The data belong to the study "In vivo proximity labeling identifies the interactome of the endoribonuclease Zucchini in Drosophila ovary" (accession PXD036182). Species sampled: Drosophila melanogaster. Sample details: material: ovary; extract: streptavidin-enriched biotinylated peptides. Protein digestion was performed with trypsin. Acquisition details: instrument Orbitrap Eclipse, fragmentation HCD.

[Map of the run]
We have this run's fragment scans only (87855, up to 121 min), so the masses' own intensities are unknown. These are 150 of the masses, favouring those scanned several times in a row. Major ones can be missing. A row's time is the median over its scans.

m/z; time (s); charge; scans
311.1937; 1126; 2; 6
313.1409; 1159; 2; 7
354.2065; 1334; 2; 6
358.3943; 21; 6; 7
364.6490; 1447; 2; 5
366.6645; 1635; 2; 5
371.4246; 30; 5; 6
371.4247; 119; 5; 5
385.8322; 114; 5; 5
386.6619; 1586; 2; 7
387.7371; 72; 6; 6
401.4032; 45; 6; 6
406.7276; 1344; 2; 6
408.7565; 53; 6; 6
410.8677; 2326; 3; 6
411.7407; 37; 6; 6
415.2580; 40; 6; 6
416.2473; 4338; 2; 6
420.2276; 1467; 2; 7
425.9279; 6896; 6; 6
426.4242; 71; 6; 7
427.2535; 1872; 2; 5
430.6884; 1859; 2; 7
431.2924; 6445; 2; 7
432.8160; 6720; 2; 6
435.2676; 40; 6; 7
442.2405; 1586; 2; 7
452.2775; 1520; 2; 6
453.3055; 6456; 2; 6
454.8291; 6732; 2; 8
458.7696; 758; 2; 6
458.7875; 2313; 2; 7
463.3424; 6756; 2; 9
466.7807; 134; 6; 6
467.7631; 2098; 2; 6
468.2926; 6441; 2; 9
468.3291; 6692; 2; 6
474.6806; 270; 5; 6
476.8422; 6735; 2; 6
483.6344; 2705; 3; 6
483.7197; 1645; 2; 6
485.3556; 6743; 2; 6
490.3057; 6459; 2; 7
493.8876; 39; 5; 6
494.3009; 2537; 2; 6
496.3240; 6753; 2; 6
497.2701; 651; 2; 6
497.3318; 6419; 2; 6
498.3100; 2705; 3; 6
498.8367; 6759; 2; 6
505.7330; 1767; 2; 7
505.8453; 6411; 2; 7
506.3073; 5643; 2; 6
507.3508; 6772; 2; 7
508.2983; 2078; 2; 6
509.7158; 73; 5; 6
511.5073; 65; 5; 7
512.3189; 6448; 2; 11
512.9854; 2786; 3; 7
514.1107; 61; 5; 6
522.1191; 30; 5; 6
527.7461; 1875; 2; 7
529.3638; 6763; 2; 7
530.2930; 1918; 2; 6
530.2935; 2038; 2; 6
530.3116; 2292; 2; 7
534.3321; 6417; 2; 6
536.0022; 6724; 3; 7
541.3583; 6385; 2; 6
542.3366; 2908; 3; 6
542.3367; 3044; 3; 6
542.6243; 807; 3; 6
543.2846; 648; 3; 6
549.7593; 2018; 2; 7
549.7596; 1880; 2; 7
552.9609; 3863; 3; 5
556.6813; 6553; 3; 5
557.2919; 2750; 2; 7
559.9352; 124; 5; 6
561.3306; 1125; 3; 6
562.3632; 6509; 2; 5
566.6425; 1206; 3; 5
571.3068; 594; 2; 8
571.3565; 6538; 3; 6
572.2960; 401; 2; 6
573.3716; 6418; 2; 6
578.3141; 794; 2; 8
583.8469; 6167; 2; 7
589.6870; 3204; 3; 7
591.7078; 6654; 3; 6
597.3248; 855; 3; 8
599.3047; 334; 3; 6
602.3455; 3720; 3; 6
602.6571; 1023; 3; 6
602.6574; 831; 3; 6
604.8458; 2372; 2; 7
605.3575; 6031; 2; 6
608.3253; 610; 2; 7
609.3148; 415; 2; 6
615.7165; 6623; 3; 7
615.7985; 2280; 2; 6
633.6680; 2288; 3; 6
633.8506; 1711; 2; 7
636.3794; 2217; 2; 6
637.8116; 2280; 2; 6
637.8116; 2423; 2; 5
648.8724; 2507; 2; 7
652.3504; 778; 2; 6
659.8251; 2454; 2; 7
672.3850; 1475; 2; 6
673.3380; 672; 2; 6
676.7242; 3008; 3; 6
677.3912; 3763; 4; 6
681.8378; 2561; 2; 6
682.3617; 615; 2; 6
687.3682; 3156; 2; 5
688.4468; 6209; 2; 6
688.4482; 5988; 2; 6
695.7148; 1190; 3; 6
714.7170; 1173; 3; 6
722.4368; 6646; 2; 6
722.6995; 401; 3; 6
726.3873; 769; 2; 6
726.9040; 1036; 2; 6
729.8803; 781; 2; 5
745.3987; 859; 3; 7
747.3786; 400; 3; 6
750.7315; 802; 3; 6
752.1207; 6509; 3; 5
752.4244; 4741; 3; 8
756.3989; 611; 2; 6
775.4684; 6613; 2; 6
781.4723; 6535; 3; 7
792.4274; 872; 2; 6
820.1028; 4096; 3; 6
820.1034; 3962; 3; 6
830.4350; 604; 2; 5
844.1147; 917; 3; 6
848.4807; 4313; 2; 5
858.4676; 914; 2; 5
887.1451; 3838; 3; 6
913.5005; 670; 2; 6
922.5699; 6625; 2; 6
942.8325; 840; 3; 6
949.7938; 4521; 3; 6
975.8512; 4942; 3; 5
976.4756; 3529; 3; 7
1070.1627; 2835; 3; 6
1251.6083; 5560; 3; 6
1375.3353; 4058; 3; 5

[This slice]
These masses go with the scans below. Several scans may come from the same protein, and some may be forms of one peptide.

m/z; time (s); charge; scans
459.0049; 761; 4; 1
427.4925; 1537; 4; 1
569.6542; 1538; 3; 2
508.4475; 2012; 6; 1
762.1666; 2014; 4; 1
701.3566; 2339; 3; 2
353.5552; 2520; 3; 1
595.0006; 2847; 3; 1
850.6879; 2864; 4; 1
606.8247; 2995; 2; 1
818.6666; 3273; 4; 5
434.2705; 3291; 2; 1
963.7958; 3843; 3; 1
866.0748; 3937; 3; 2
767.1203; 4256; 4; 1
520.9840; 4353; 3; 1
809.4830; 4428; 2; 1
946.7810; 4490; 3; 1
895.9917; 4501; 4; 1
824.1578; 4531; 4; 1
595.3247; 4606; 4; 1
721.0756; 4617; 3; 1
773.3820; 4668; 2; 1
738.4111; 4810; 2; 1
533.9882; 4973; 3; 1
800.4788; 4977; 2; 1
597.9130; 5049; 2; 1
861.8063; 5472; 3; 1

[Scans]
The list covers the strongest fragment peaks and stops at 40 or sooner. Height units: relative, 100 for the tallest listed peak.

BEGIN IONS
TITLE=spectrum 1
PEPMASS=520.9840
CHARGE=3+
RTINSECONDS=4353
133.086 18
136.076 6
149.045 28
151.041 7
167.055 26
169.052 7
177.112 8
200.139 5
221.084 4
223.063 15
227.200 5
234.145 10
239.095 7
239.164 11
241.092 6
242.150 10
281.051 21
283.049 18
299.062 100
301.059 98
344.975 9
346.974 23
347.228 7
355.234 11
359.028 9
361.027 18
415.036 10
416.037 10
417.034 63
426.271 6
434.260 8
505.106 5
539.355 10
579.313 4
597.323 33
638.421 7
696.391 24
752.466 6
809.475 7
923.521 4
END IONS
Sequences that fit:
- IQLIAVNIVYSLSK, 0.99
Protein: SD01637p (Paip1, Q7K581)
Fragment annotation:
* 597.32 = y5
* 696.39 = y6
* 355.23 = b3
* 234.15 = y2
* 539.36 = b5
* 242.15 = b2
* 434.26 = y4
* 347.23 = y3
* 809.48 = y7
* 638.42 = b6
* 426.27 = internal QLIA
* 752.47 = b7
* 136.08 = Y immonium
* 579.31 = y5-18
* 923.52 = y8

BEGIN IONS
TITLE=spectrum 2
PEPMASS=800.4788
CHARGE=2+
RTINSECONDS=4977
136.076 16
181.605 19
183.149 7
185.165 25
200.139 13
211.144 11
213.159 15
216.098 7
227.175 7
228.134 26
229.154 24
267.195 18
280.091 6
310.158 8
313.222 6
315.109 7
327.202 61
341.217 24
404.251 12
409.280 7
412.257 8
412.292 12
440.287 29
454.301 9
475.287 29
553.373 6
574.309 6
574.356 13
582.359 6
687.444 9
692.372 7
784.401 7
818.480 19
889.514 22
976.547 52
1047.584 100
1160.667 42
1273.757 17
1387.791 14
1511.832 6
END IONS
Sequences that fit:
- VINLLASAMLVAGTVK, 0.99
Protein: LP21121p (dmCG15098, Q4QQB9)
Fragment annotation:
* 1047.58 = y11
* 327.20 = b3
* 976.55 = y10
* 1160.67 = y12
* 440.29 = b4
* 475.29 = y5
* 228.13 = internal IN
* 185.17 = a2
* 229.15 = y2-17
* 341.22 = internal INL
* 889.51 = y9
* 818.48 = y8
* 1273.76 = y13
* 213.16 = b2
* 1387.79 = y14
* 574.36 = y6
* 200.14 = internal IN-28
* 404.25 = y4
* 412.29 = a4
* 687.44 = y7
* 454.30 = internal INLL
* 412.26 = internal NLLA
* 227.18 = internal LL
* 553.37 = b5

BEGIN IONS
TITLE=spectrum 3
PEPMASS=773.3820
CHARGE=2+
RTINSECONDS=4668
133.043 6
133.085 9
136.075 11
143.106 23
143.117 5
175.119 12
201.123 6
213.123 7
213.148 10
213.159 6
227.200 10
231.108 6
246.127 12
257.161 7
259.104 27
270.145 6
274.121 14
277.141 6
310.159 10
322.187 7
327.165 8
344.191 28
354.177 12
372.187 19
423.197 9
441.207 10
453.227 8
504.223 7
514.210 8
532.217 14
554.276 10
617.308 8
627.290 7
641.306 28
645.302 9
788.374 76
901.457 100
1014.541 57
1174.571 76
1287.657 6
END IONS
Sequences that fit:
- SGGGLC(+57.02)IIFSTMFR, 0.99
Protein: Brahma associated protein 155 kDa (mor, Q9VF03)
Fragment annotation:
* 901.46 = y7
* 1174.57 = y9
* 788.37 = y6
* 1014.54 = y8
* 344.19 = a5
* 641.31 = y5
* 259.10 = b4
* 372.19 = b5
* 274.12 = internal LC(+57.02)
* 532.22 = b6
* 175.12 = y1
* 246.13 = internal LC(+57.02)-28
* 354.18 = b5-18
* 554.28 = y4
* 645.30 = b7
* 514.21 = b6-18
* 453.23 = y3
* 617.31 = a7
* 322.19 = y2
* 504.22 = a6
* 627.29 = b7-18
* 1287.66 = y10
* 231.11 = a4
* 133.04 = C(cam) immonium

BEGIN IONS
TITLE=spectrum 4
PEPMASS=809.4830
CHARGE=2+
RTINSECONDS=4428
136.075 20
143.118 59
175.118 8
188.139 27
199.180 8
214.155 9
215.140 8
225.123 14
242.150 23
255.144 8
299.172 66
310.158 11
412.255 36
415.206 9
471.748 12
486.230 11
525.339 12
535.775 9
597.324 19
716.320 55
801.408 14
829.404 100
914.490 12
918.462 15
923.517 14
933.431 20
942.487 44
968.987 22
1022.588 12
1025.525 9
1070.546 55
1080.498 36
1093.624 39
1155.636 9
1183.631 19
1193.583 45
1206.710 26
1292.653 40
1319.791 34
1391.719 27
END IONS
Sequences that fit:
- (+57.02)-IQLIAVNIVYSLSK, 0.40
- none of these, 0.60
Protein: SD01637p (Paip1, Q7K581), if the peptide is right
Fragment annotation:
* 299.17 = b2
* 143.12 = a1
* 1093.62 = y10
* 412.26 = b3
* 1319.79 = y12
* 1206.71 = y11
* 136.08 = Y immonium
* 597.32 = y5
* 923.52 = y8
* 525.34 = b4
* 1022.59 = y9

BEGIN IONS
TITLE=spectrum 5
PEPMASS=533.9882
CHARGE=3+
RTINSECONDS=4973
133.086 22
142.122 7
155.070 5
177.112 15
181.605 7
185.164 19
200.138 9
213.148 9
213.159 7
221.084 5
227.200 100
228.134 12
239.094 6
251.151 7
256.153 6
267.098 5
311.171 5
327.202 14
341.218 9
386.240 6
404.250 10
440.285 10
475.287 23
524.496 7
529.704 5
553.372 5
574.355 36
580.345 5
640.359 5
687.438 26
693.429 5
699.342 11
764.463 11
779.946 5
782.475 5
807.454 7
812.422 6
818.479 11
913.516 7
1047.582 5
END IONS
The same neutral mass as scan 2, at another charge and at about the same time. Recurring here: scan 2's b4, b5, y4, y5, y6, y7, y8 and y11.
Sequences that fit:
- VINLLASAMLVAGTVK, 0.99
Protein: LP21121p (dmCG15098, Q4QQB9)
Fragment annotation:
* 574.36 = y6
* 687.44 = y7
* 475.29 = y5
* 185.16 = a2
* 327.20 = b3
* 228.13 = internal IN
* 818.48 = y8
* 764.46 = b8-18
* 440.29 = b4
* 404.25 = y4
* 200.14 = internal IN-28
* 341.22 = internal INL
* 913.52 = b9
* 213.16 = b2
* 386.24 = y4-18
* 553.37 = b5
* 1047.58 = y11
* 782.48 = b8
* 693.43 = b7-18

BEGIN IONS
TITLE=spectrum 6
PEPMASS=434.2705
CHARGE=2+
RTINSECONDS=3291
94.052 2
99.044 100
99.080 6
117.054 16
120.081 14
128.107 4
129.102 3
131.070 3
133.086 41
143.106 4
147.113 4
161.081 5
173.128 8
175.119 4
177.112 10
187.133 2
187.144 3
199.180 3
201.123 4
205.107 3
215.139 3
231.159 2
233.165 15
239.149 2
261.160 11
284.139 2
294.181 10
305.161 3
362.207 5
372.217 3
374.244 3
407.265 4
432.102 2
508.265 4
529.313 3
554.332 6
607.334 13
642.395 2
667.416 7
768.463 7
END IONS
Sequences that fit:
- VTIFLFK, 0.99
Protein: GH01043p (Dmel\CG8064, Q9VE98)
Fragment annotation:
* 120.08 = F immonium
* 294.18 = y2
* 173.13 = a2
* 768.46 = y6
* 667.42 = y5
* 554.33 = y4
* 201.12 = b2
* 407.27 = y3
* 147.11 = y1
* 129.10 = y1-18

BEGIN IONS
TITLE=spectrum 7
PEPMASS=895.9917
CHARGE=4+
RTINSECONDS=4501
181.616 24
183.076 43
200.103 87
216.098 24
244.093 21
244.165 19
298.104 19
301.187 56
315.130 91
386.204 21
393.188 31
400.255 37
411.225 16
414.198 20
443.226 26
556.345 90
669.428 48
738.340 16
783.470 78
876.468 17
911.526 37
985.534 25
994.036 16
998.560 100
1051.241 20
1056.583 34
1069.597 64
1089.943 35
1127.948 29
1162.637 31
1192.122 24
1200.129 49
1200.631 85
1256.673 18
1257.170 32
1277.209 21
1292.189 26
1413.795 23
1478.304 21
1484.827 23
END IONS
Sequences that fit:
- AQDVTLESAITKYFTLRQVYAIASQNLGVVGPK, 0.90
Protein: Complex I assembly factor Egm, mitochondrial (Egm, Q5U117)
Fragment annotation:
* 998.56 = y10
* 315.13 = b3
* 556.35 = y6
* 200.10 = b2
* 1200.63 = b21^2+ iso1
* 783.47 = y8
* 1069.60 = y11
* 301.19 = y3
* 1200.13 = b21^2+
* 669.43 = y7
* 183.08 = b2-17
* 400.26 = y4
* 911.53 = y9
* 1056.58 = y29^3+
* 1257.17 = b22^2+ iso1
* 1162.64 = y21^2+
* 1127.95 = y31^3+
* 443.23 = internal SQNL
* 1292.19 = b23^2+
* 216.10 = internal SQ
* 244.09 = internal QD
* 386.20 = a4
* 1277.21 = y23^2+
* 414.20 = b4
* 244.17 = y2
* 298.10 = b3-17
* 1256.67 = b22^2+

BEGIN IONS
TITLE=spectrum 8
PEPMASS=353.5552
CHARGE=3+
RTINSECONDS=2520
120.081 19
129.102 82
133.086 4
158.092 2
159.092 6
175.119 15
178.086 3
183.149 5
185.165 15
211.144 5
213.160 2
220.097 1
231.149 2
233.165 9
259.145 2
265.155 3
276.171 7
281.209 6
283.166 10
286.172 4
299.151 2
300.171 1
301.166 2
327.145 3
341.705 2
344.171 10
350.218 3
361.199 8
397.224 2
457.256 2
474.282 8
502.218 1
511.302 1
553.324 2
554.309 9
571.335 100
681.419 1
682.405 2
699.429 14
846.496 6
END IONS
Sequences that fit:
- VLFKPLWR, 0.99
Protein: Gamma-tubulin complex component 3 (Grip91, Q9XYP8)
Fragment annotation:
* 571.34 = y4
* 120.08 = F immonium
* 175.12 = y1
* 185.17 = a2
* 699.43 = y5
* 344.17 = y2-17
* 554.31 = y4-17
* 474.28 = y3
* 361.20 = y2
* 276.17 = internal FK
* 159.09 = W immonium
* 846.50 = y6
* 183.15 = internal PL-28
* 211.14 = internal PL
* 286.17 = y4^2+
* 350.22 = y5^2+
* 397.22 = internal PLW
* 457.26 = y3-17
* 213.16 = b2
* 553.32 = y4-18
* 158.09 = y1-17
* 682.41 = y5-17
* 341.71 = y5-17^2+
* 300.17 = internal LW

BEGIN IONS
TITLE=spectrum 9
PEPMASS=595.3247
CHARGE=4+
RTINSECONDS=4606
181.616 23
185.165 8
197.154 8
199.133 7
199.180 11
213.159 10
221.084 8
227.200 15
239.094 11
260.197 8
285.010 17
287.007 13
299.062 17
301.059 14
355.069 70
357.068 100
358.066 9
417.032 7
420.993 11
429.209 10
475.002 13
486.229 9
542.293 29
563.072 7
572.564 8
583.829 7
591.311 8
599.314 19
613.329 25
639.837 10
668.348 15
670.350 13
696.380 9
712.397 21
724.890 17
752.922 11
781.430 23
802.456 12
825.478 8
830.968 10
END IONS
Sequences that fit: unidentified

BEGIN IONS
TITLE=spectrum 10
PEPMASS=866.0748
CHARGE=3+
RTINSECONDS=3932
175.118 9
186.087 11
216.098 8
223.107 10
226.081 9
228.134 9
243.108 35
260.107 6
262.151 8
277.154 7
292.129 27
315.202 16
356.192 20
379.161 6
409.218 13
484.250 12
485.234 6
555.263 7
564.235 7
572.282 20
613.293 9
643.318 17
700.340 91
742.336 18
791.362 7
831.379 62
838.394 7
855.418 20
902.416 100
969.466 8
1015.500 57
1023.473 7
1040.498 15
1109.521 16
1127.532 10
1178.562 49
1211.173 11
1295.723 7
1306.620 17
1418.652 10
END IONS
Sequences that fit:
- NQIQEEINASYQYLAMGAYFSR, 0.99
Protein: Ferritin heavy chain (Fer1HCH, Q7KRU8)
Fragment annotation:
* 902.42 = y8
* 700.34 = y6
* 831.38 = y7
* 1015.50 = y9
* 1178.56 = y10
* 243.11 = b2
* 292.13 = internal YQ
* 855.42 = b7
* 356.19 = b3
* 572.28 = y4
* 742.34 = b6
* 643.32 = y5
* 1306.62 = y11
* 1109.52 = b10-18
* 1040.50 = b9
* 409.22 = y3
* 484.25 = b4
* 186.09 = internal NA
* 1127.53 = b10
* 1418.65 = b12
* 175.12 = y1
* 228.13 = internal IN
* 226.08 = b2-17
* 613.29 = b5
* 262.15 = y2
* 969.47 = b8
* 277.15 = internal YL
* 1023.47 = b9-17
* 838.39 = b7-17
* 379.16 = internal SYQ
* 260.11 = internal AMG

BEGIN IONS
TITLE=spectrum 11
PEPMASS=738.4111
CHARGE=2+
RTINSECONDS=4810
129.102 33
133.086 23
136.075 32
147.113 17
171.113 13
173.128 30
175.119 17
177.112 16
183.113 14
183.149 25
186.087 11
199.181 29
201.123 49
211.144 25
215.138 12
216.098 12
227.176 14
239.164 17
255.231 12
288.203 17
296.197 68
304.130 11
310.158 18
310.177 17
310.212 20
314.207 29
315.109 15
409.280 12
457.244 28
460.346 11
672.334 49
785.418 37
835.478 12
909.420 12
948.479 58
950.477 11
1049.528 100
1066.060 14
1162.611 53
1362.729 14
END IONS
Sequences that fit:
- LSILTYLSQFYK, 0.99
Protein: LD45758p (MICAL-like, Q9VU34)
Fragment annotation:
* 1049.53 = y8
* 296.20 = b3-18
* 948.48 = y7
* 1162.61 = y9
* 201.12 = b2
* 672.33 = y5
* 785.42 = y6
* 129.10 = y1-18
* 136.08 = Y immonium
* 173.13 = a2
* 199.18 = internal IL-28
* 314.21 = b3
* 457.24 = y3
* 310.18 = y2
* 147.11 = y1
* 183.11 = b2-18
* 227.18 = internal IL
* 1362.73 = y11
* 216.10 = internal SQ
* 215.14 = internal LT
* 409.28 = b4-18

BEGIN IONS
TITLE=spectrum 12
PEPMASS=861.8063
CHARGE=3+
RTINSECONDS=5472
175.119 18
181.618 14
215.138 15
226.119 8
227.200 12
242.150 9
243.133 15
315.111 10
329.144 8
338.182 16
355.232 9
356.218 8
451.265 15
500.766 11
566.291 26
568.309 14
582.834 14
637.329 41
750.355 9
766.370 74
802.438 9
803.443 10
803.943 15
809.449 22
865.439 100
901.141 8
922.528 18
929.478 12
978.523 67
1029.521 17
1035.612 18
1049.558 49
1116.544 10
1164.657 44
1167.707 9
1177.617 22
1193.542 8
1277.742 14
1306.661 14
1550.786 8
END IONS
Sequences that fit:
- KDPNIQLLIEIEQALVEADLYR, 0.99
Protein: Brahma associated protein 155 kDa (mor, Q9VF03)
Fragment annotation:
* 865.44 = y7
* 766.37 = y6
* 978.52 = y8
* 1049.56 = y9
* 1164.66 = b10
* 637.33 = y5
* 566.29 = y4
* 1177.62 = y10
* 809.45 = b7
* 922.53 = b8
* 1035.61 = b9
* 175.12 = y1
* 338.18 = y2
* 215.14 = internal IE-28
* 451.27 = y3
* 803.94 = b14^2+ iso1
* 243.13 = internal IE
* 1277.74 = b11
* 1306.66 = y11
* 568.31 = b5
* 582.83 = b10^2+
* 803.44 = b14^2+
* 242.15 = internal IQ
* 355.23 = internal IQL
* 329.14 = internal EQA
* 356.22 = internal LIE
* 226.12 = b2-18

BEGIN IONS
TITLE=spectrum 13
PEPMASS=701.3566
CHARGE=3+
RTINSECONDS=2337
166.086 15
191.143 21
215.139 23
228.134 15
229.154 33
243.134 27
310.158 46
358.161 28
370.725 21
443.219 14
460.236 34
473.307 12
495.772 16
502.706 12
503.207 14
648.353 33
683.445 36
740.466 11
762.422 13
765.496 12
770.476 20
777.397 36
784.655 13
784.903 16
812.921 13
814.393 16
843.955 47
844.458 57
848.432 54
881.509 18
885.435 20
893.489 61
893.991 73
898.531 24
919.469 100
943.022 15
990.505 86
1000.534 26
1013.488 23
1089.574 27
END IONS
Sequences that fit:
- IEDLSQQAQVAAAEK(+226.08)FK, 0.85
- IEDLSQQAQVAAAEKFK(+226.08), 0.05
Protein: Nascent polypeptide-associated complex subunit alpha (Nacalpha, Q94518)
Fragment annotation under the best match:
* 919.47 = y6
* 990.51 = y7
* 848.43 = y5
* 777.40 = y4
* 460.24 = y6^2+
* 648.35 = y3
* 358.16 = b3
* 1089.57 = y8
* 243.13 = b2
* 1013.49 = b9
* 215.14 = a2
* 885.44 = b8
* 814.39 = b7
* 228.13 = internal QV

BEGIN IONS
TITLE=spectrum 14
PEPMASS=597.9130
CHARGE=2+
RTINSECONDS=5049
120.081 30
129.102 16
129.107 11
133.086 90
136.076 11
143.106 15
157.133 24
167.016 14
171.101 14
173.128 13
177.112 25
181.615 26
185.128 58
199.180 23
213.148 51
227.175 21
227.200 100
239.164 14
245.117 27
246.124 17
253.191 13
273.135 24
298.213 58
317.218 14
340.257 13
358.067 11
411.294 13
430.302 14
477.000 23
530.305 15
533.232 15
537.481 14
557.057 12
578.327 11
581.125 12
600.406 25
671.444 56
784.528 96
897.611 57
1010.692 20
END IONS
Sequences that fit:
- IALLLAGIIGLK, 0.99
Protein: Osiris 12 (Osi12, Q9VNN2)
Fragment annotation:
* 784.53 = y8
* 185.13 = b2
* 298.21 = b3
* 897.61 = y9
* 671.44 = y7
* 600.41 = y6
* 157.13 = a2
* 1010.69 = y10
* 129.10 = y1-18
* 430.30 = y4
* 317.22 = y3
* 340.26 = internal LLL
* 411.29 = b4

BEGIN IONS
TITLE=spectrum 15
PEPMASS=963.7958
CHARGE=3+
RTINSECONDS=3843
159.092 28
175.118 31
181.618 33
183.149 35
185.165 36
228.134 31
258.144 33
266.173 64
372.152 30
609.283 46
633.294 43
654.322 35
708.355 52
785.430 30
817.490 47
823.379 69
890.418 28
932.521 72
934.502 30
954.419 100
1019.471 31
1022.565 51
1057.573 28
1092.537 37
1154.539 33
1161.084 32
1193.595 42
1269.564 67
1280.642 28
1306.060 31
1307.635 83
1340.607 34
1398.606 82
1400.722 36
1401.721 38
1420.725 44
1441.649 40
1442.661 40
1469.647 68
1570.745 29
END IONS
Sequences that fit:
- VSLRFTIDC(+57.02)TNIAEDSIMDVADFEK, 0.99
Protein: Large ribosomal subunit protein eL22 (RpL22, P50887)
Fragment annotation:
* 954.42 = y8
* 1307.64 = b11
* 1398.61 = y12
* 932.52 = b8
* 823.38 = y7
* 1469.65 = y13
* 1269.56 = y11
* 708.36 = y6
* 817.49 = b7
* 609.28 = y5
* 1420.73 = b12
* 1193.60 = b10
* 1092.54 = b9
* 654.32 = b11^2+
* 1154.54 = y10
* 258.14 = y2-18
* 228.13 = internal NI
* 890.42 = y16-18^2+

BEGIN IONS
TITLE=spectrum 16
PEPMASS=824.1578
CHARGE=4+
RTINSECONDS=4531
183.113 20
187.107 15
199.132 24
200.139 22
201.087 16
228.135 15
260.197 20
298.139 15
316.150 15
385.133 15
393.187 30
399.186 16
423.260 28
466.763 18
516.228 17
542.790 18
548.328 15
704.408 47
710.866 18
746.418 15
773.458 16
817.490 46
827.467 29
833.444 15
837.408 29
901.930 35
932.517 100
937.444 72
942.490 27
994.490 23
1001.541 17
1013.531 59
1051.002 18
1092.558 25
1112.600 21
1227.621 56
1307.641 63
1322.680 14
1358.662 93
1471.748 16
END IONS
Relative to scan 15, the neutral mass is about 404.24 Da heavier. Shared peaks include scan 15's b7, b8, b9 and b11. Shifted by that mass: scan 15's y5 to 1013.53 (y8 here), y6 to 1112.60 (y9 here), y7 to 1227.62 (y10 here), y8 to 1358.66 (y11 here).
Sequences that fit:
- VSLRFTIDC(+57.02)TNIAEDSIMDVADFEKYIK, 0.99
Protein: Large ribosomal subunit protein eL22 (RpL22, P50887)
Fragment annotation:
* 932.52 = b8
* 1358.66 = y11
* 937.44 = y16^2+
* 1307.64 = b11
* 1013.53 = y8
* 1227.62 = y10
* 704.41 = b6
* 817.49 = b7
* 901.93 = y15^2+
* 827.47 = y6
* 837.41 = y14^2+
* 423.26 = y3
* 942.49 = y7
* 1092.56 = b9
* 200.14 = internal NI-28
* 1112.60 = y9
* 260.20 = y2
* 1051.00 = y18^2+
* 710.87 = b12^2+
* 466.76 = b8^2+
* 1471.75 = y12
* 201.09 = internal AE
* 187.11 = b2
* 316.15 = internal DSI
* 228.14 = internal NI
* 298.14 = internal DSI-18

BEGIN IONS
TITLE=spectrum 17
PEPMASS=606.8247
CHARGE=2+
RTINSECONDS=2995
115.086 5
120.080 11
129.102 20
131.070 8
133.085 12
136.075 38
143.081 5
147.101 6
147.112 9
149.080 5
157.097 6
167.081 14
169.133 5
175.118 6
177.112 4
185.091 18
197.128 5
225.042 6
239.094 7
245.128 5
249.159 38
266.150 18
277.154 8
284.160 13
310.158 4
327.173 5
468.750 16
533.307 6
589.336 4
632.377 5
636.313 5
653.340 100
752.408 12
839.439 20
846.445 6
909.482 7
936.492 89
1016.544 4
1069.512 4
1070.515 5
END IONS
Sequences that fit:
- IYPSVPFFSR, 0.99
Protein: Probable cytochrome P450 4s3 (Cyp4s3, Q9VXY0)
Fragment annotation:
* 653.34 = y5
* 936.49 = y8
* 136.08 = Y immonium
* 249.16 = a2
* 839.44 = y7
* 185.09 = internal PS
* 266.15 = internal PSV-18
* 468.75 = y8^2+
* 167.08 = internal PS-18
* 284.16 = internal PSV
* 752.41 = y6
* 120.08 = F immonium
* 277.15 = b2
* 175.12 = y1
* 157.10 = internal PS-28
* 197.13 = internal VP
* 636.31 = y5-17
* 169.13 = internal VP-28
* 327.17 = y5^2+
* 245.13 = internal PF

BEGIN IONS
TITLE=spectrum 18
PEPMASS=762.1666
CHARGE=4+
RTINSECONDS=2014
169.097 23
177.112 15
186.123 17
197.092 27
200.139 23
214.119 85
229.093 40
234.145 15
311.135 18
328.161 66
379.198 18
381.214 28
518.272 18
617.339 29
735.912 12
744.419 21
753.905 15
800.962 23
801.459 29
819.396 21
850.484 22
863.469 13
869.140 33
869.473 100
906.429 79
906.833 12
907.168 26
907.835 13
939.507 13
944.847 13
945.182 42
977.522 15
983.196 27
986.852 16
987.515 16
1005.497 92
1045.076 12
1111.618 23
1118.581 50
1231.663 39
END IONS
Sequences that fit:
- VNNLGNNVTFERSKLKLIVSSDVHFSK, 0.99
Protein: Large ribosomal subunit protein eL22 (RpL22, P50887)
Fragment annotation:
* 869.47 = y23^3+ iso1
* 1005.50 = y9
* 214.12 = b2
* 906.43 = y8
* 328.16 = b3
* 1118.58 = y10
* 945.18 = y25^3+ iso1
* 229.09 = internal NN
* 1231.66 = y11
* 869.14 = y23^3+
* 617.34 = y5
* 381.21 = y3
* 197.09 = b2-17
* 907.17 = y24^3+ iso1
* 819.40 = y7
* 518.27 = y4
* 311.14 = b3-17
* 186.12 = a2
* 234.15 = y2
* 944.85 = y25^3+
* 906.83 = y24^3+

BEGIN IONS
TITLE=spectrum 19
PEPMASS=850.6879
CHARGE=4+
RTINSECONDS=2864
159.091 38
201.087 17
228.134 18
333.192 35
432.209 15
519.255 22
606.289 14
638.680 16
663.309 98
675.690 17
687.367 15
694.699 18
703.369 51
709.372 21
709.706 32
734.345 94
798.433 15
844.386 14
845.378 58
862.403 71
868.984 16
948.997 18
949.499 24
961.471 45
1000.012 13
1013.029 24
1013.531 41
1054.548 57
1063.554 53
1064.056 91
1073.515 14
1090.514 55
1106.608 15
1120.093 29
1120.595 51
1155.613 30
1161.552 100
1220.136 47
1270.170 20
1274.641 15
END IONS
Sequences that fit:
- KLSTQEIKALYRASFC(+57.02)QTIAEVQAGSGEWK, 0.90
Protein: Cytochrome c oxidase subunit 4 (COX4, Q9VIQ8)
Fragment annotation:
* 1161.55 = y11
* 663.31 = y6
* 734.35 = y7
* 1064.06 = b18^2+ iso1
* 862.40 = y8
* 845.38 = y8-17
* 1054.55 = b18-18^2+
* 1090.51 = y10
* 1063.55 = b18^2+
* 1120.60 = b19^2+ iso1
* 1220.14 = b21^2+
* 961.47 = y9
* 1013.53 = b17^2+ iso1
* 159.09 = W immonium
* 333.19 = y2
* 709.71 = b18^3+ iso1
* 1155.61 = b20^2+
* 1120.09 = b19^2+
* 949.50 = b16^2+ iso1
* 1013.03 = b17^2+
* 519.26 = y4
* 709.37 = b18^3+
* 949.00 = b16^2+
* 228.13 = internal VQ
* 201.09 = internal AE
* 675.69 = b17^3+
* 868.98 = b15^2+
* 1274.64 = y12
* 687.37 = b6
* 844.39 = y8-18
* 606.29 = y5

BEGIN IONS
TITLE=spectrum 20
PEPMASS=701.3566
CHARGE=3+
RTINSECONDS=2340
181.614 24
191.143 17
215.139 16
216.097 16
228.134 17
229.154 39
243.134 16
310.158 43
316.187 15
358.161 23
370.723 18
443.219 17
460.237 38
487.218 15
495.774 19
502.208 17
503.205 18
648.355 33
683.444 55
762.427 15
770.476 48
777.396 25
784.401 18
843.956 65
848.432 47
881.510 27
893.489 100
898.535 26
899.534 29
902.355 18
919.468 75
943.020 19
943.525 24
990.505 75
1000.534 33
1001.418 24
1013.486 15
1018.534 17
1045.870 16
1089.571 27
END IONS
The same precursor as scan 13 and at about the same time. The peaks in common include that scan's b9, y3, y4, y5, y6, y6^2+, y7 and y8.
Sequences that fit:
- IEDLSQQAQVAAAEK(+226.08)FK, 0.70
- IEDLSQQAQVAAAEKFK(+226.08), 0.20
Protein: Nascent polypeptide-associated complex subunit alpha (Nacalpha, Q94518)
Fragment annotation under the best match:
* 919.47 = y6
* 990.51 = y7
* 848.43 = y5
* 460.24 = y6^2+
* 648.36 = y3
* 1089.57 = y8
* 777.40 = y4
* 358.16 = b3
* 215.14 = a2
* 243.13 = b2
* 1013.49 = b9

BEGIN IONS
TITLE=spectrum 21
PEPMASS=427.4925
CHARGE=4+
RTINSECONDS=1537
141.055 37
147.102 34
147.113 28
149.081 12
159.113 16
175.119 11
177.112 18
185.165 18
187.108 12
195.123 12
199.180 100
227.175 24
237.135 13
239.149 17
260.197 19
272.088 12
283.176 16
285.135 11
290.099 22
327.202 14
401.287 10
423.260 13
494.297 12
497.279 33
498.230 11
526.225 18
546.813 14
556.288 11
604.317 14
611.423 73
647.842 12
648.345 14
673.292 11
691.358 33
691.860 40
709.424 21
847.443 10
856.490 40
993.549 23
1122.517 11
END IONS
Sequences that fit:
- LIVSSDVHFSKAYLK, 0.99
Protein: Large ribosomal subunit protein eL22 (RpL22, P50887)
Fragment annotation:
* 199.18 = a2
* 856.49 = y7
* 691.86 = y12^2+ iso1
* 691.36 = y12^2+
* 497.28 = y8^2+
* 147.11 = y1
* 227.18 = b2
* 993.55 = y8
* 290.10 = internal SSD
* 709.42 = y6
* 260.20 = y2
* 159.11 = internal VS-28
* 546.81 = y9^2+
* 648.35 = y11^2+ iso1
* 423.26 = y3
* 237.14 = internal VH
* 187.11 = internal VS
* 647.84 = y11^2+
* 272.09 = internal SSD-18
* 494.30 = y4
* 285.14 = internal HF

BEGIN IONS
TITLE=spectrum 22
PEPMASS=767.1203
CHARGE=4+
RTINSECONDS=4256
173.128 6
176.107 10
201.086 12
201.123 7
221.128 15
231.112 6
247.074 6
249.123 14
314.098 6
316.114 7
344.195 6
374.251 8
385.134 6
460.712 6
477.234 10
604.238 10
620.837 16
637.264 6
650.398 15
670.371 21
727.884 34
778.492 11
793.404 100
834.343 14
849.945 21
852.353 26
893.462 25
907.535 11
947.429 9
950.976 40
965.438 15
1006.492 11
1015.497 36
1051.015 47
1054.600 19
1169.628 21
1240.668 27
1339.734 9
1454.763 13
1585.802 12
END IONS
Sequences that fit:
- FTIDC(+57.02)TNIAEDSIMDVADFEKYIKAR, 0.99
Protein: Large ribosomal subunit protein eL22 (RpL22, P50887)
Fragment annotation:
* 793.40 = y13^2+
* 1051.02 = y18^2+
* 950.98 = y16^2+
* 1015.50 = y17^2+
* 727.88 = y12^2+
* 1240.67 = y10
* 852.35 = b7
* 893.46 = y15^2+
* 849.95 = y14^2+
* 670.37 = y11^2+
* 1169.63 = y9
* 1054.60 = y8
* 620.84 = y10^2+
* 221.13 = a2
* 650.40 = y5
* 965.44 = b8
* 249.12 = b2
* 834.34 = b7-18
* 1454.76 = y12
* 201.09 = internal AE
* 1585.80 = y13
* 907.54 = y7
* 778.49 = y6
* 1006.49 = y17-18^2+
* 477.23 = b4
* 1339.73 = y11
* 947.43 = b8-18
* 374.25 = y3
* 201.12 = internal SI
* 316.11 = internal AED
* 637.26 = b5
* 173.13 = internal SI-28
* 247.07 = internal MD
* 231.11 = b2-18
* 344.20 = b3-18

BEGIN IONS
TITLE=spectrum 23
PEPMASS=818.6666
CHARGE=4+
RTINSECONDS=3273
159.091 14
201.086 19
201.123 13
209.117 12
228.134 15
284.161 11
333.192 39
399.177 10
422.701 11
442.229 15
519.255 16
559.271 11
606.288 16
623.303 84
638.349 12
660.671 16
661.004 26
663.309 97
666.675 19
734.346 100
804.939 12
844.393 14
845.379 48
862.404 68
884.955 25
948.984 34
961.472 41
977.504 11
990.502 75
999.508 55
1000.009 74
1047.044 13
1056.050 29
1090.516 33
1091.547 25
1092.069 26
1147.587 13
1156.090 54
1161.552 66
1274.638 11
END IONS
Compared with scan 19, this peptide measures about 128.09 Da lighter. Shared peaks include scan 19's y5, y6, y7, y8, y9, y10, y11 and y12. Shifted by that mass, divided by the ion's charge: that scan's b6 to 559.27 (b5 here), b15^2+ to 804.94 (b14^2+ here), b16^2+ to 884.96 (b15^2+ here), b17^2+ to 948.98 (b16^2+ here), b18^2+ to 999.51 (b17^2+ here).
Sequences that fit:
- LSTQEIKALYRASFC(+57.02)QTIAEVQAGSGEWK, 0.99
Protein: Cytochrome c oxidase subunit 4 (COX4, Q9VIQ8)
Fragment annotation:
* 734.35 = y7
* 663.31 = y6
* 990.50 = b17-18^2+
* 1000.01 = b17^2+ iso1
* 862.40 = y8
* 1161.55 = y11
* 999.51 = b17^2+
* 1156.09 = b20^2+
* 845.38 = y8-17
* 961.47 = y9
* 333.19 = y2
* 948.98 = b16^2+
* 1090.52 = y10
* 1056.05 = b18^2+
* 884.96 = b15^2+
* 201.09 = internal AE
* 666.68 = b17^3+
* 606.29 = y5
* 519.26 = y4
* 228.13 = internal VQ
* 844.39 = y8-18
* 159.09 = W immonium
* 201.12 = b2
* 1147.59 = b20-17^2+
* 1047.04 = b18-18^2+
* 804.94 = b14^2+
* 559.27 = b5
* 284.16 = b3-18
* 422.70 = y8-18^2+
* 1274.64 = y12

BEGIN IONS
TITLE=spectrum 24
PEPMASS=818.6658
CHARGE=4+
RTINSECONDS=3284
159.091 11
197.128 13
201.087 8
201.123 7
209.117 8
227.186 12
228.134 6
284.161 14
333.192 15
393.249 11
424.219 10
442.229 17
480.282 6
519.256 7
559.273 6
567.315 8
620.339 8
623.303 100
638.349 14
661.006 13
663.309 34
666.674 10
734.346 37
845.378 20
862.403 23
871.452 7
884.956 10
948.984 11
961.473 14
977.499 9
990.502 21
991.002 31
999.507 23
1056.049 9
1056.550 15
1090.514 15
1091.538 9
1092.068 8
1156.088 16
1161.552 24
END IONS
The same precursor as scan 23 and at about the same time. Shared peaks include scan 23's y2, y4, y6, y7, y8, y9, y10 and y11.
Sequences that fit:
- LSTQEIKALYRASFC(+57.02)QTIAEVQAGSGEWK, 0.90
Protein: Cytochrome c oxidase subunit 4 (COX4, Q9VIQ8)
Fragment annotation:
* 734.35 = y7
* 663.31 = y6
* 991.00 = b17-17^2+
* 1161.55 = y11
* 862.40 = y8
* 999.51 = b17^2+
* 990.50 = b17-18^2+
* 845.38 = y8-17
* 1156.09 = b20^2+
* 1090.51 = y10
* 1056.55 = b18^2+ iso1
* 333.19 = y2
* 284.16 = b3-18
* 961.47 = y9
* 948.98 = b16^2+
* 159.09 = W immonium
* 666.67 = b17^3+
* 884.96 = b15^2+
* 1056.05 = b18^2+
* 201.09 = internal AE
* 201.12 = b2
* 519.26 = y4
* 559.27 = b5
* 228.13 = internal VQ

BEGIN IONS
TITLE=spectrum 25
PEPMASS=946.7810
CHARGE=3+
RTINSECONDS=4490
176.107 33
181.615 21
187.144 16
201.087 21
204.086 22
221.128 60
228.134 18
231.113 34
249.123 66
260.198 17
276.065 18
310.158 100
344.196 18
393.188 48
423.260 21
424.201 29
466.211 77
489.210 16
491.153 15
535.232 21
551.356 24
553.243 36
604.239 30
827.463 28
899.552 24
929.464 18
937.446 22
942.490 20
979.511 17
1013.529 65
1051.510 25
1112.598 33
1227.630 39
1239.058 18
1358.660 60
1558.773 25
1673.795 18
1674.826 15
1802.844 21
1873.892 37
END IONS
Relative to scan 22, this peptide measures about 227.13 Da lighter. The peaks in common include scan 22's b2. Moved by the same mass: that scan's y5 to 423.26 (y3 here), y6 to 551.36 (y4 here), y8 to 827.46 (y6 here), y9 to 942.49 (y7 here), y10 to 1013.53 (y8 here).
Sequences that fit:
- FTIDC(+57.02)TNIAEDSIMDVADFEKYIK, 0.99
Protein: Large ribosomal subunit protein eL22 (RpL22, P50887)
Fragment annotation:
* 249.12 = b2
* 1013.53 = y8
* 221.13 = a2
* 1358.66 = y11
* 1227.63 = y10
* 1873.89 = y16
* 231.11 = b2-18
* 1112.60 = y9
* 827.46 = y6
* 1558.77 = y13
* 551.36 = y4
* 937.45 = y16^2+
* 201.09 = internal AE
* 423.26 = y3
* 1802.84 = y15
* 942.49 = y7
* 1673.80 = y14
* 344.20 = b3-18
* 1239.06 = y21^2+
* 228.13 = internal NI
* 276.07 = internal DC(+57.02)
* 260.20 = y2
* 489.21 = internal C(+57.02)TNI
* 491.15 = internal DC(+57.02)TN

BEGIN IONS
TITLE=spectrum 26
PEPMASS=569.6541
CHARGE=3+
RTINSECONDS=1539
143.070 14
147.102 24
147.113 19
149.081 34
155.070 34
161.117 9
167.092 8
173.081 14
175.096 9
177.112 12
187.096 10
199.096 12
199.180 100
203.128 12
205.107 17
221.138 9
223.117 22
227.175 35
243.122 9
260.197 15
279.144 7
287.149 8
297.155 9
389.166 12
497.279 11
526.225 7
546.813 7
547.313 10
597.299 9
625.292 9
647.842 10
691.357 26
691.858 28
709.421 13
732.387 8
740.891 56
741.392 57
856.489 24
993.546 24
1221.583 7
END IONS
Same neutral mass as scan 21, in a different charge state and at about the same time. Shared peaks include that scan's y2, y6, y7, y8, y8^2+, y9^2+, y11^2+ and y12^2+.
Sequences that fit:
- LIVSSDVHFSKAYLK, 0.99
Protein: Large ribosomal subunit protein eL22 (RpL22, P50887)
Fragment annotation:
* 199.18 = a2
* 741.39 = y13^2+ iso1
* 740.89 = y13^2+
* 227.18 = b2
* 691.86 = y12^2+ iso1
* 691.36 = y12^2+
* 856.49 = y7
* 993.55 = y8
* 147.11 = y1
* 260.20 = y2
* 709.42 = y6
* 389.17 = internal VSSD
* 497.28 = y8^2+
* 547.31 = y9^2+ iso1
* 647.84 = y11^2+
* 732.39 = y13-17^2+
* 546.81 = y9^2+

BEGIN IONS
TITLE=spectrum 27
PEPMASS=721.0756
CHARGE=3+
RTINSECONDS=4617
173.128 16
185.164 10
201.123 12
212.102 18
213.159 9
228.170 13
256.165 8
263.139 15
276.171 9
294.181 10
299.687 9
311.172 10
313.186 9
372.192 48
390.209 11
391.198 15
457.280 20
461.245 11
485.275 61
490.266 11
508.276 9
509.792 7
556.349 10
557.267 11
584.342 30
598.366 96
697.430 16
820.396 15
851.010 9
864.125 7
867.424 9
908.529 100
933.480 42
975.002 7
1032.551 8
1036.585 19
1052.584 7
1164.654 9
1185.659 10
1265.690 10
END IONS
Sequences that fit:
- (-17.03)-QLFLVLAQTQQPNVPGVLGR, 0.90
Protein: Complex I assembly factor Egm, mitochondrial (Egm, Q5U117)
Fragment annotation:
* 908.53 = y9
* 598.37 = y6
* 485.28 = b4
* 372.19 = b3
* 584.34 = b5
* 457.28 = a4
* 1036.59 = y10
* 212.10 = internal PN
* 697.43 = b6
* 1265.69 = y12
* 185.16 = internal LV-28
* 556.35 = a5
* 311.17 = internal PNV
* 213.16 = internal LV
* 313.19 = internal LAQ
* 1164.65 = y11
* 299.69 = y6^2+

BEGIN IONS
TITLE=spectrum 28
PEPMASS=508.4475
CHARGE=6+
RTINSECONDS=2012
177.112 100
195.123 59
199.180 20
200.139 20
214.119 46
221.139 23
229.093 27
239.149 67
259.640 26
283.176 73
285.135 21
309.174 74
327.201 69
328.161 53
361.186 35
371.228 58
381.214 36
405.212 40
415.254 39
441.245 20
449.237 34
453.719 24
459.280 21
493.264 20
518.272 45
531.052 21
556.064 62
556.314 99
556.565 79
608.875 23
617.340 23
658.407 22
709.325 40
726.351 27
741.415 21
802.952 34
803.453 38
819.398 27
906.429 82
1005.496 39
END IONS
Same neutral mass as scan 18, at another charge and at about the same time. Recurring here: that scan's b2, b3, y3, y4, y5, y7, y8 and y9.
Sequences that fit:
- VNNLGNNVTFERSKLKLIVSSDVHFSK, 0.90
Protein: Large ribosomal subunit protein eL22 (RpL22, P50887)
Fragment annotation:
* 906.43 = y8
* 309.17 = y5^2+
* 328.16 = b3
* 214.12 = b2
* 518.27 = y4
* 709.33 = b7-17
* 1005.50 = y9
* 381.21 = y3
* 819.40 = y7
* 726.35 = b7
* 259.64 = y4^2+
* 453.72 = y8^2+
* 617.34 = y5
* 441.25 = b4

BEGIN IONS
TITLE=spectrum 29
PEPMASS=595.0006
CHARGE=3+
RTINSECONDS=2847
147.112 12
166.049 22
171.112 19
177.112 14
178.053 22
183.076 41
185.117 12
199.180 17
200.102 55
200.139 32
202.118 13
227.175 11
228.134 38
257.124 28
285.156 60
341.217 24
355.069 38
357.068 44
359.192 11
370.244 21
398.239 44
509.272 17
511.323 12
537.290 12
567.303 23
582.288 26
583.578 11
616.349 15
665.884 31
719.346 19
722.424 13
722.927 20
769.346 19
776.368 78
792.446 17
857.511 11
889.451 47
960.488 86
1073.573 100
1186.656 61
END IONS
Sequences that fit:
- AQGINIIIALGHSGYQK, 0.99
Protein: 5'-nucleotidase (veil, Q7K0L5)
Fragment annotation:
* 1073.57 = y10
* 960.49 = y9
* 776.37 = y7
* 1186.66 = y11
* 285.16 = internal GIN
* 200.10 = b2
* 889.45 = y8
* 398.24 = internal GINI
* 183.08 = b2-17
* 228.13 = internal IN
* 200.14 = internal IN-28
* 257.12 = b3
* 582.29 = y5
* 341.22 = internal INI
* 719.35 = y6
* 171.11 = internal GI
* 792.45 = y15^2+
* 199.18 = internal II-28
* 537.29 = y10^2+
* 147.11 = y1
* 227.18 = internal II

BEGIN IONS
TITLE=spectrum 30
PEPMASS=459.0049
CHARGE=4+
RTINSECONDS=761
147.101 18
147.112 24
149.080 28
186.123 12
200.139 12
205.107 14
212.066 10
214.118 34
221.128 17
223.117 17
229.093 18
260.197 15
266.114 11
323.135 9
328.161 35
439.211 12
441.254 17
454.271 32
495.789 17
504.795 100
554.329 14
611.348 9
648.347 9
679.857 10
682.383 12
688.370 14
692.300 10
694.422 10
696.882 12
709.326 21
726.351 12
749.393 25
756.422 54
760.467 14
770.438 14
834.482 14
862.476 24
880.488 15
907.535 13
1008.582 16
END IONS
Relative to scan 28, the neutral mass is about 1212.65 Da lighter. The peaks in common include scan 28's b2, b3 and b7.
Sequences that fit:
- VNNLGNNVTFERSKLK, 0.99
Protein: Large ribosomal subunit protein eL22 (RpL22, P50887)
Fragment annotation:
* 504.80 = y8^2+
* 328.16 = b3
* 214.12 = b2
* 454.27 = y7^2+
* 147.11 = y1
* 709.33 = b7-17
* 229.09 = internal NN
* 495.79 = y8-18^2+
* 1008.58 = y8
* 260.20 = y2
* 760.47 = y6
* 554.33 = y9^2+
* 688.37 = y12-17^2+
* 907.54 = y7
* 186.12 = a2
* 696.88 = y12^2+
* 726.35 = b7
* 611.35 = y10^2+

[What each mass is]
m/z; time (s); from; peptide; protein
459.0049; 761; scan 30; VNNLGNNVTFERSKLK; RpL22
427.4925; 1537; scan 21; LIVSSDVHFSKAYLK; RpL22
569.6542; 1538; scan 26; LIVSSDVHFSKAYLK; RpL22
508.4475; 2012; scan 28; VNNLGNNVTFERSKLKLIVSSDVHFSK; RpL22
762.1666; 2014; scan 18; VNNLGNNVTFERSKLKLIVSSDVHFSK; RpL22
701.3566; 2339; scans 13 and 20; IEDLSQQAQVAAAEK(+226.08)FK (site uncertain); Nacalpha
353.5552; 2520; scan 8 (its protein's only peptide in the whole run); VLFKPLWR; Grip91 (rests on one peptide)
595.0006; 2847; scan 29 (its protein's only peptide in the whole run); AQGINIIIALGHSGYQK; veil (rests on one peptide)
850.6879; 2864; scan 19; KLSTQEIKALYRASFC(+57.02)QTIAEVQAGSGEWK; COX4
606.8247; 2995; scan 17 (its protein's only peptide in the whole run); IYPSVPFFSR; Cyp4s3 (rests on one peptide)
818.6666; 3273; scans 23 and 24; LSTQEIKALYRASFC(+57.02)QTIAEVQAGSGEWK; COX4
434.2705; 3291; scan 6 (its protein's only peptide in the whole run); VTIFLFK; GH01043p (Q9VE98) (rests on one peptide)
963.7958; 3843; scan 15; VSLRFTIDC(+57.02)TNIAEDSIMDVADFEK; RpL22
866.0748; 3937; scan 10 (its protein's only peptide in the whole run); NQIQEEINASYQYLAMGAYFSR; Fer1HCH (rests on one peptide)
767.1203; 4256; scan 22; FTIDC(+57.02)TNIAEDSIMDVADFEKYIKAR; RpL22
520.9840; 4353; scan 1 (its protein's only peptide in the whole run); IQLIAVNIVYSLSK; Paip1 (rests on one peptide)
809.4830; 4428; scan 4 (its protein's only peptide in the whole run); (+57.02)-IQLIAVNIVYSLSK (only a guess); Paip1, if the peptide is right (rests on one peptide)
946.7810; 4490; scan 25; FTIDC(+57.02)TNIAEDSIMDVADFEKYIK; RpL22
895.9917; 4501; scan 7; AQDVTLESAITKYFTLRQVYAIASQNLGVVGPK; Egm
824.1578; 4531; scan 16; VSLRFTIDC(+57.02)TNIAEDSIMDVADFEKYIK; RpL22
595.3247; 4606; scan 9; no label; -
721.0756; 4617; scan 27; (-17.03)-QLFLVLAQTQQPNVPGVLGR; Egm
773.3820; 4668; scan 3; SGGGLC(+57.02)IIFSTMFR; mor
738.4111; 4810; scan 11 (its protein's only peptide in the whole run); LSILTYLSQFYK; MICAL-like (rests on one peptide)
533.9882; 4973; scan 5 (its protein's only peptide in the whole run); VINLLASAMLVAGTVK; LP21121p (Q4QQB9) (rests on one peptide)
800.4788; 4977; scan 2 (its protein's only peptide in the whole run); VINLLASAMLVAGTVK; LP21121p (Q4QQB9) (rests on one peptide)
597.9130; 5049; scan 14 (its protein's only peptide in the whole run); IALLLAGIIGLK; Osi12 (rests on one peptide)
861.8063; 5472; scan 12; KDPNIQLLIEIEQALVEADLYR; mor

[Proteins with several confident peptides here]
- Scans 3 and 12: 2 peptides of Brahma associated protein 155 kDa (mor, Q9VF03). These scans cover residues 90-103 and 124-145 of its 1209 residues.
- Scans 7 and 27: 2 peptides of Complex I assembly factor Egm, mitochondrial (Egm, Q5U117). These scans cover residues 241-260 and 392-424 of its 639 residues.
- Scans 15, 16, 18, 21, 22, 25, 26, 28 and 30: 7 peptides of Large ribosomal subunit protein eL22 (RpL22, P50887). These scans cover residues 189-218 and 225-255 of its 299 residues.
- Scans 19, 23 and 24: 2 peptides of Cytochrome c oxidase subunit 4 (COX4, Q9VIQ8). These scans cover residues 85-114 of its 182 residues.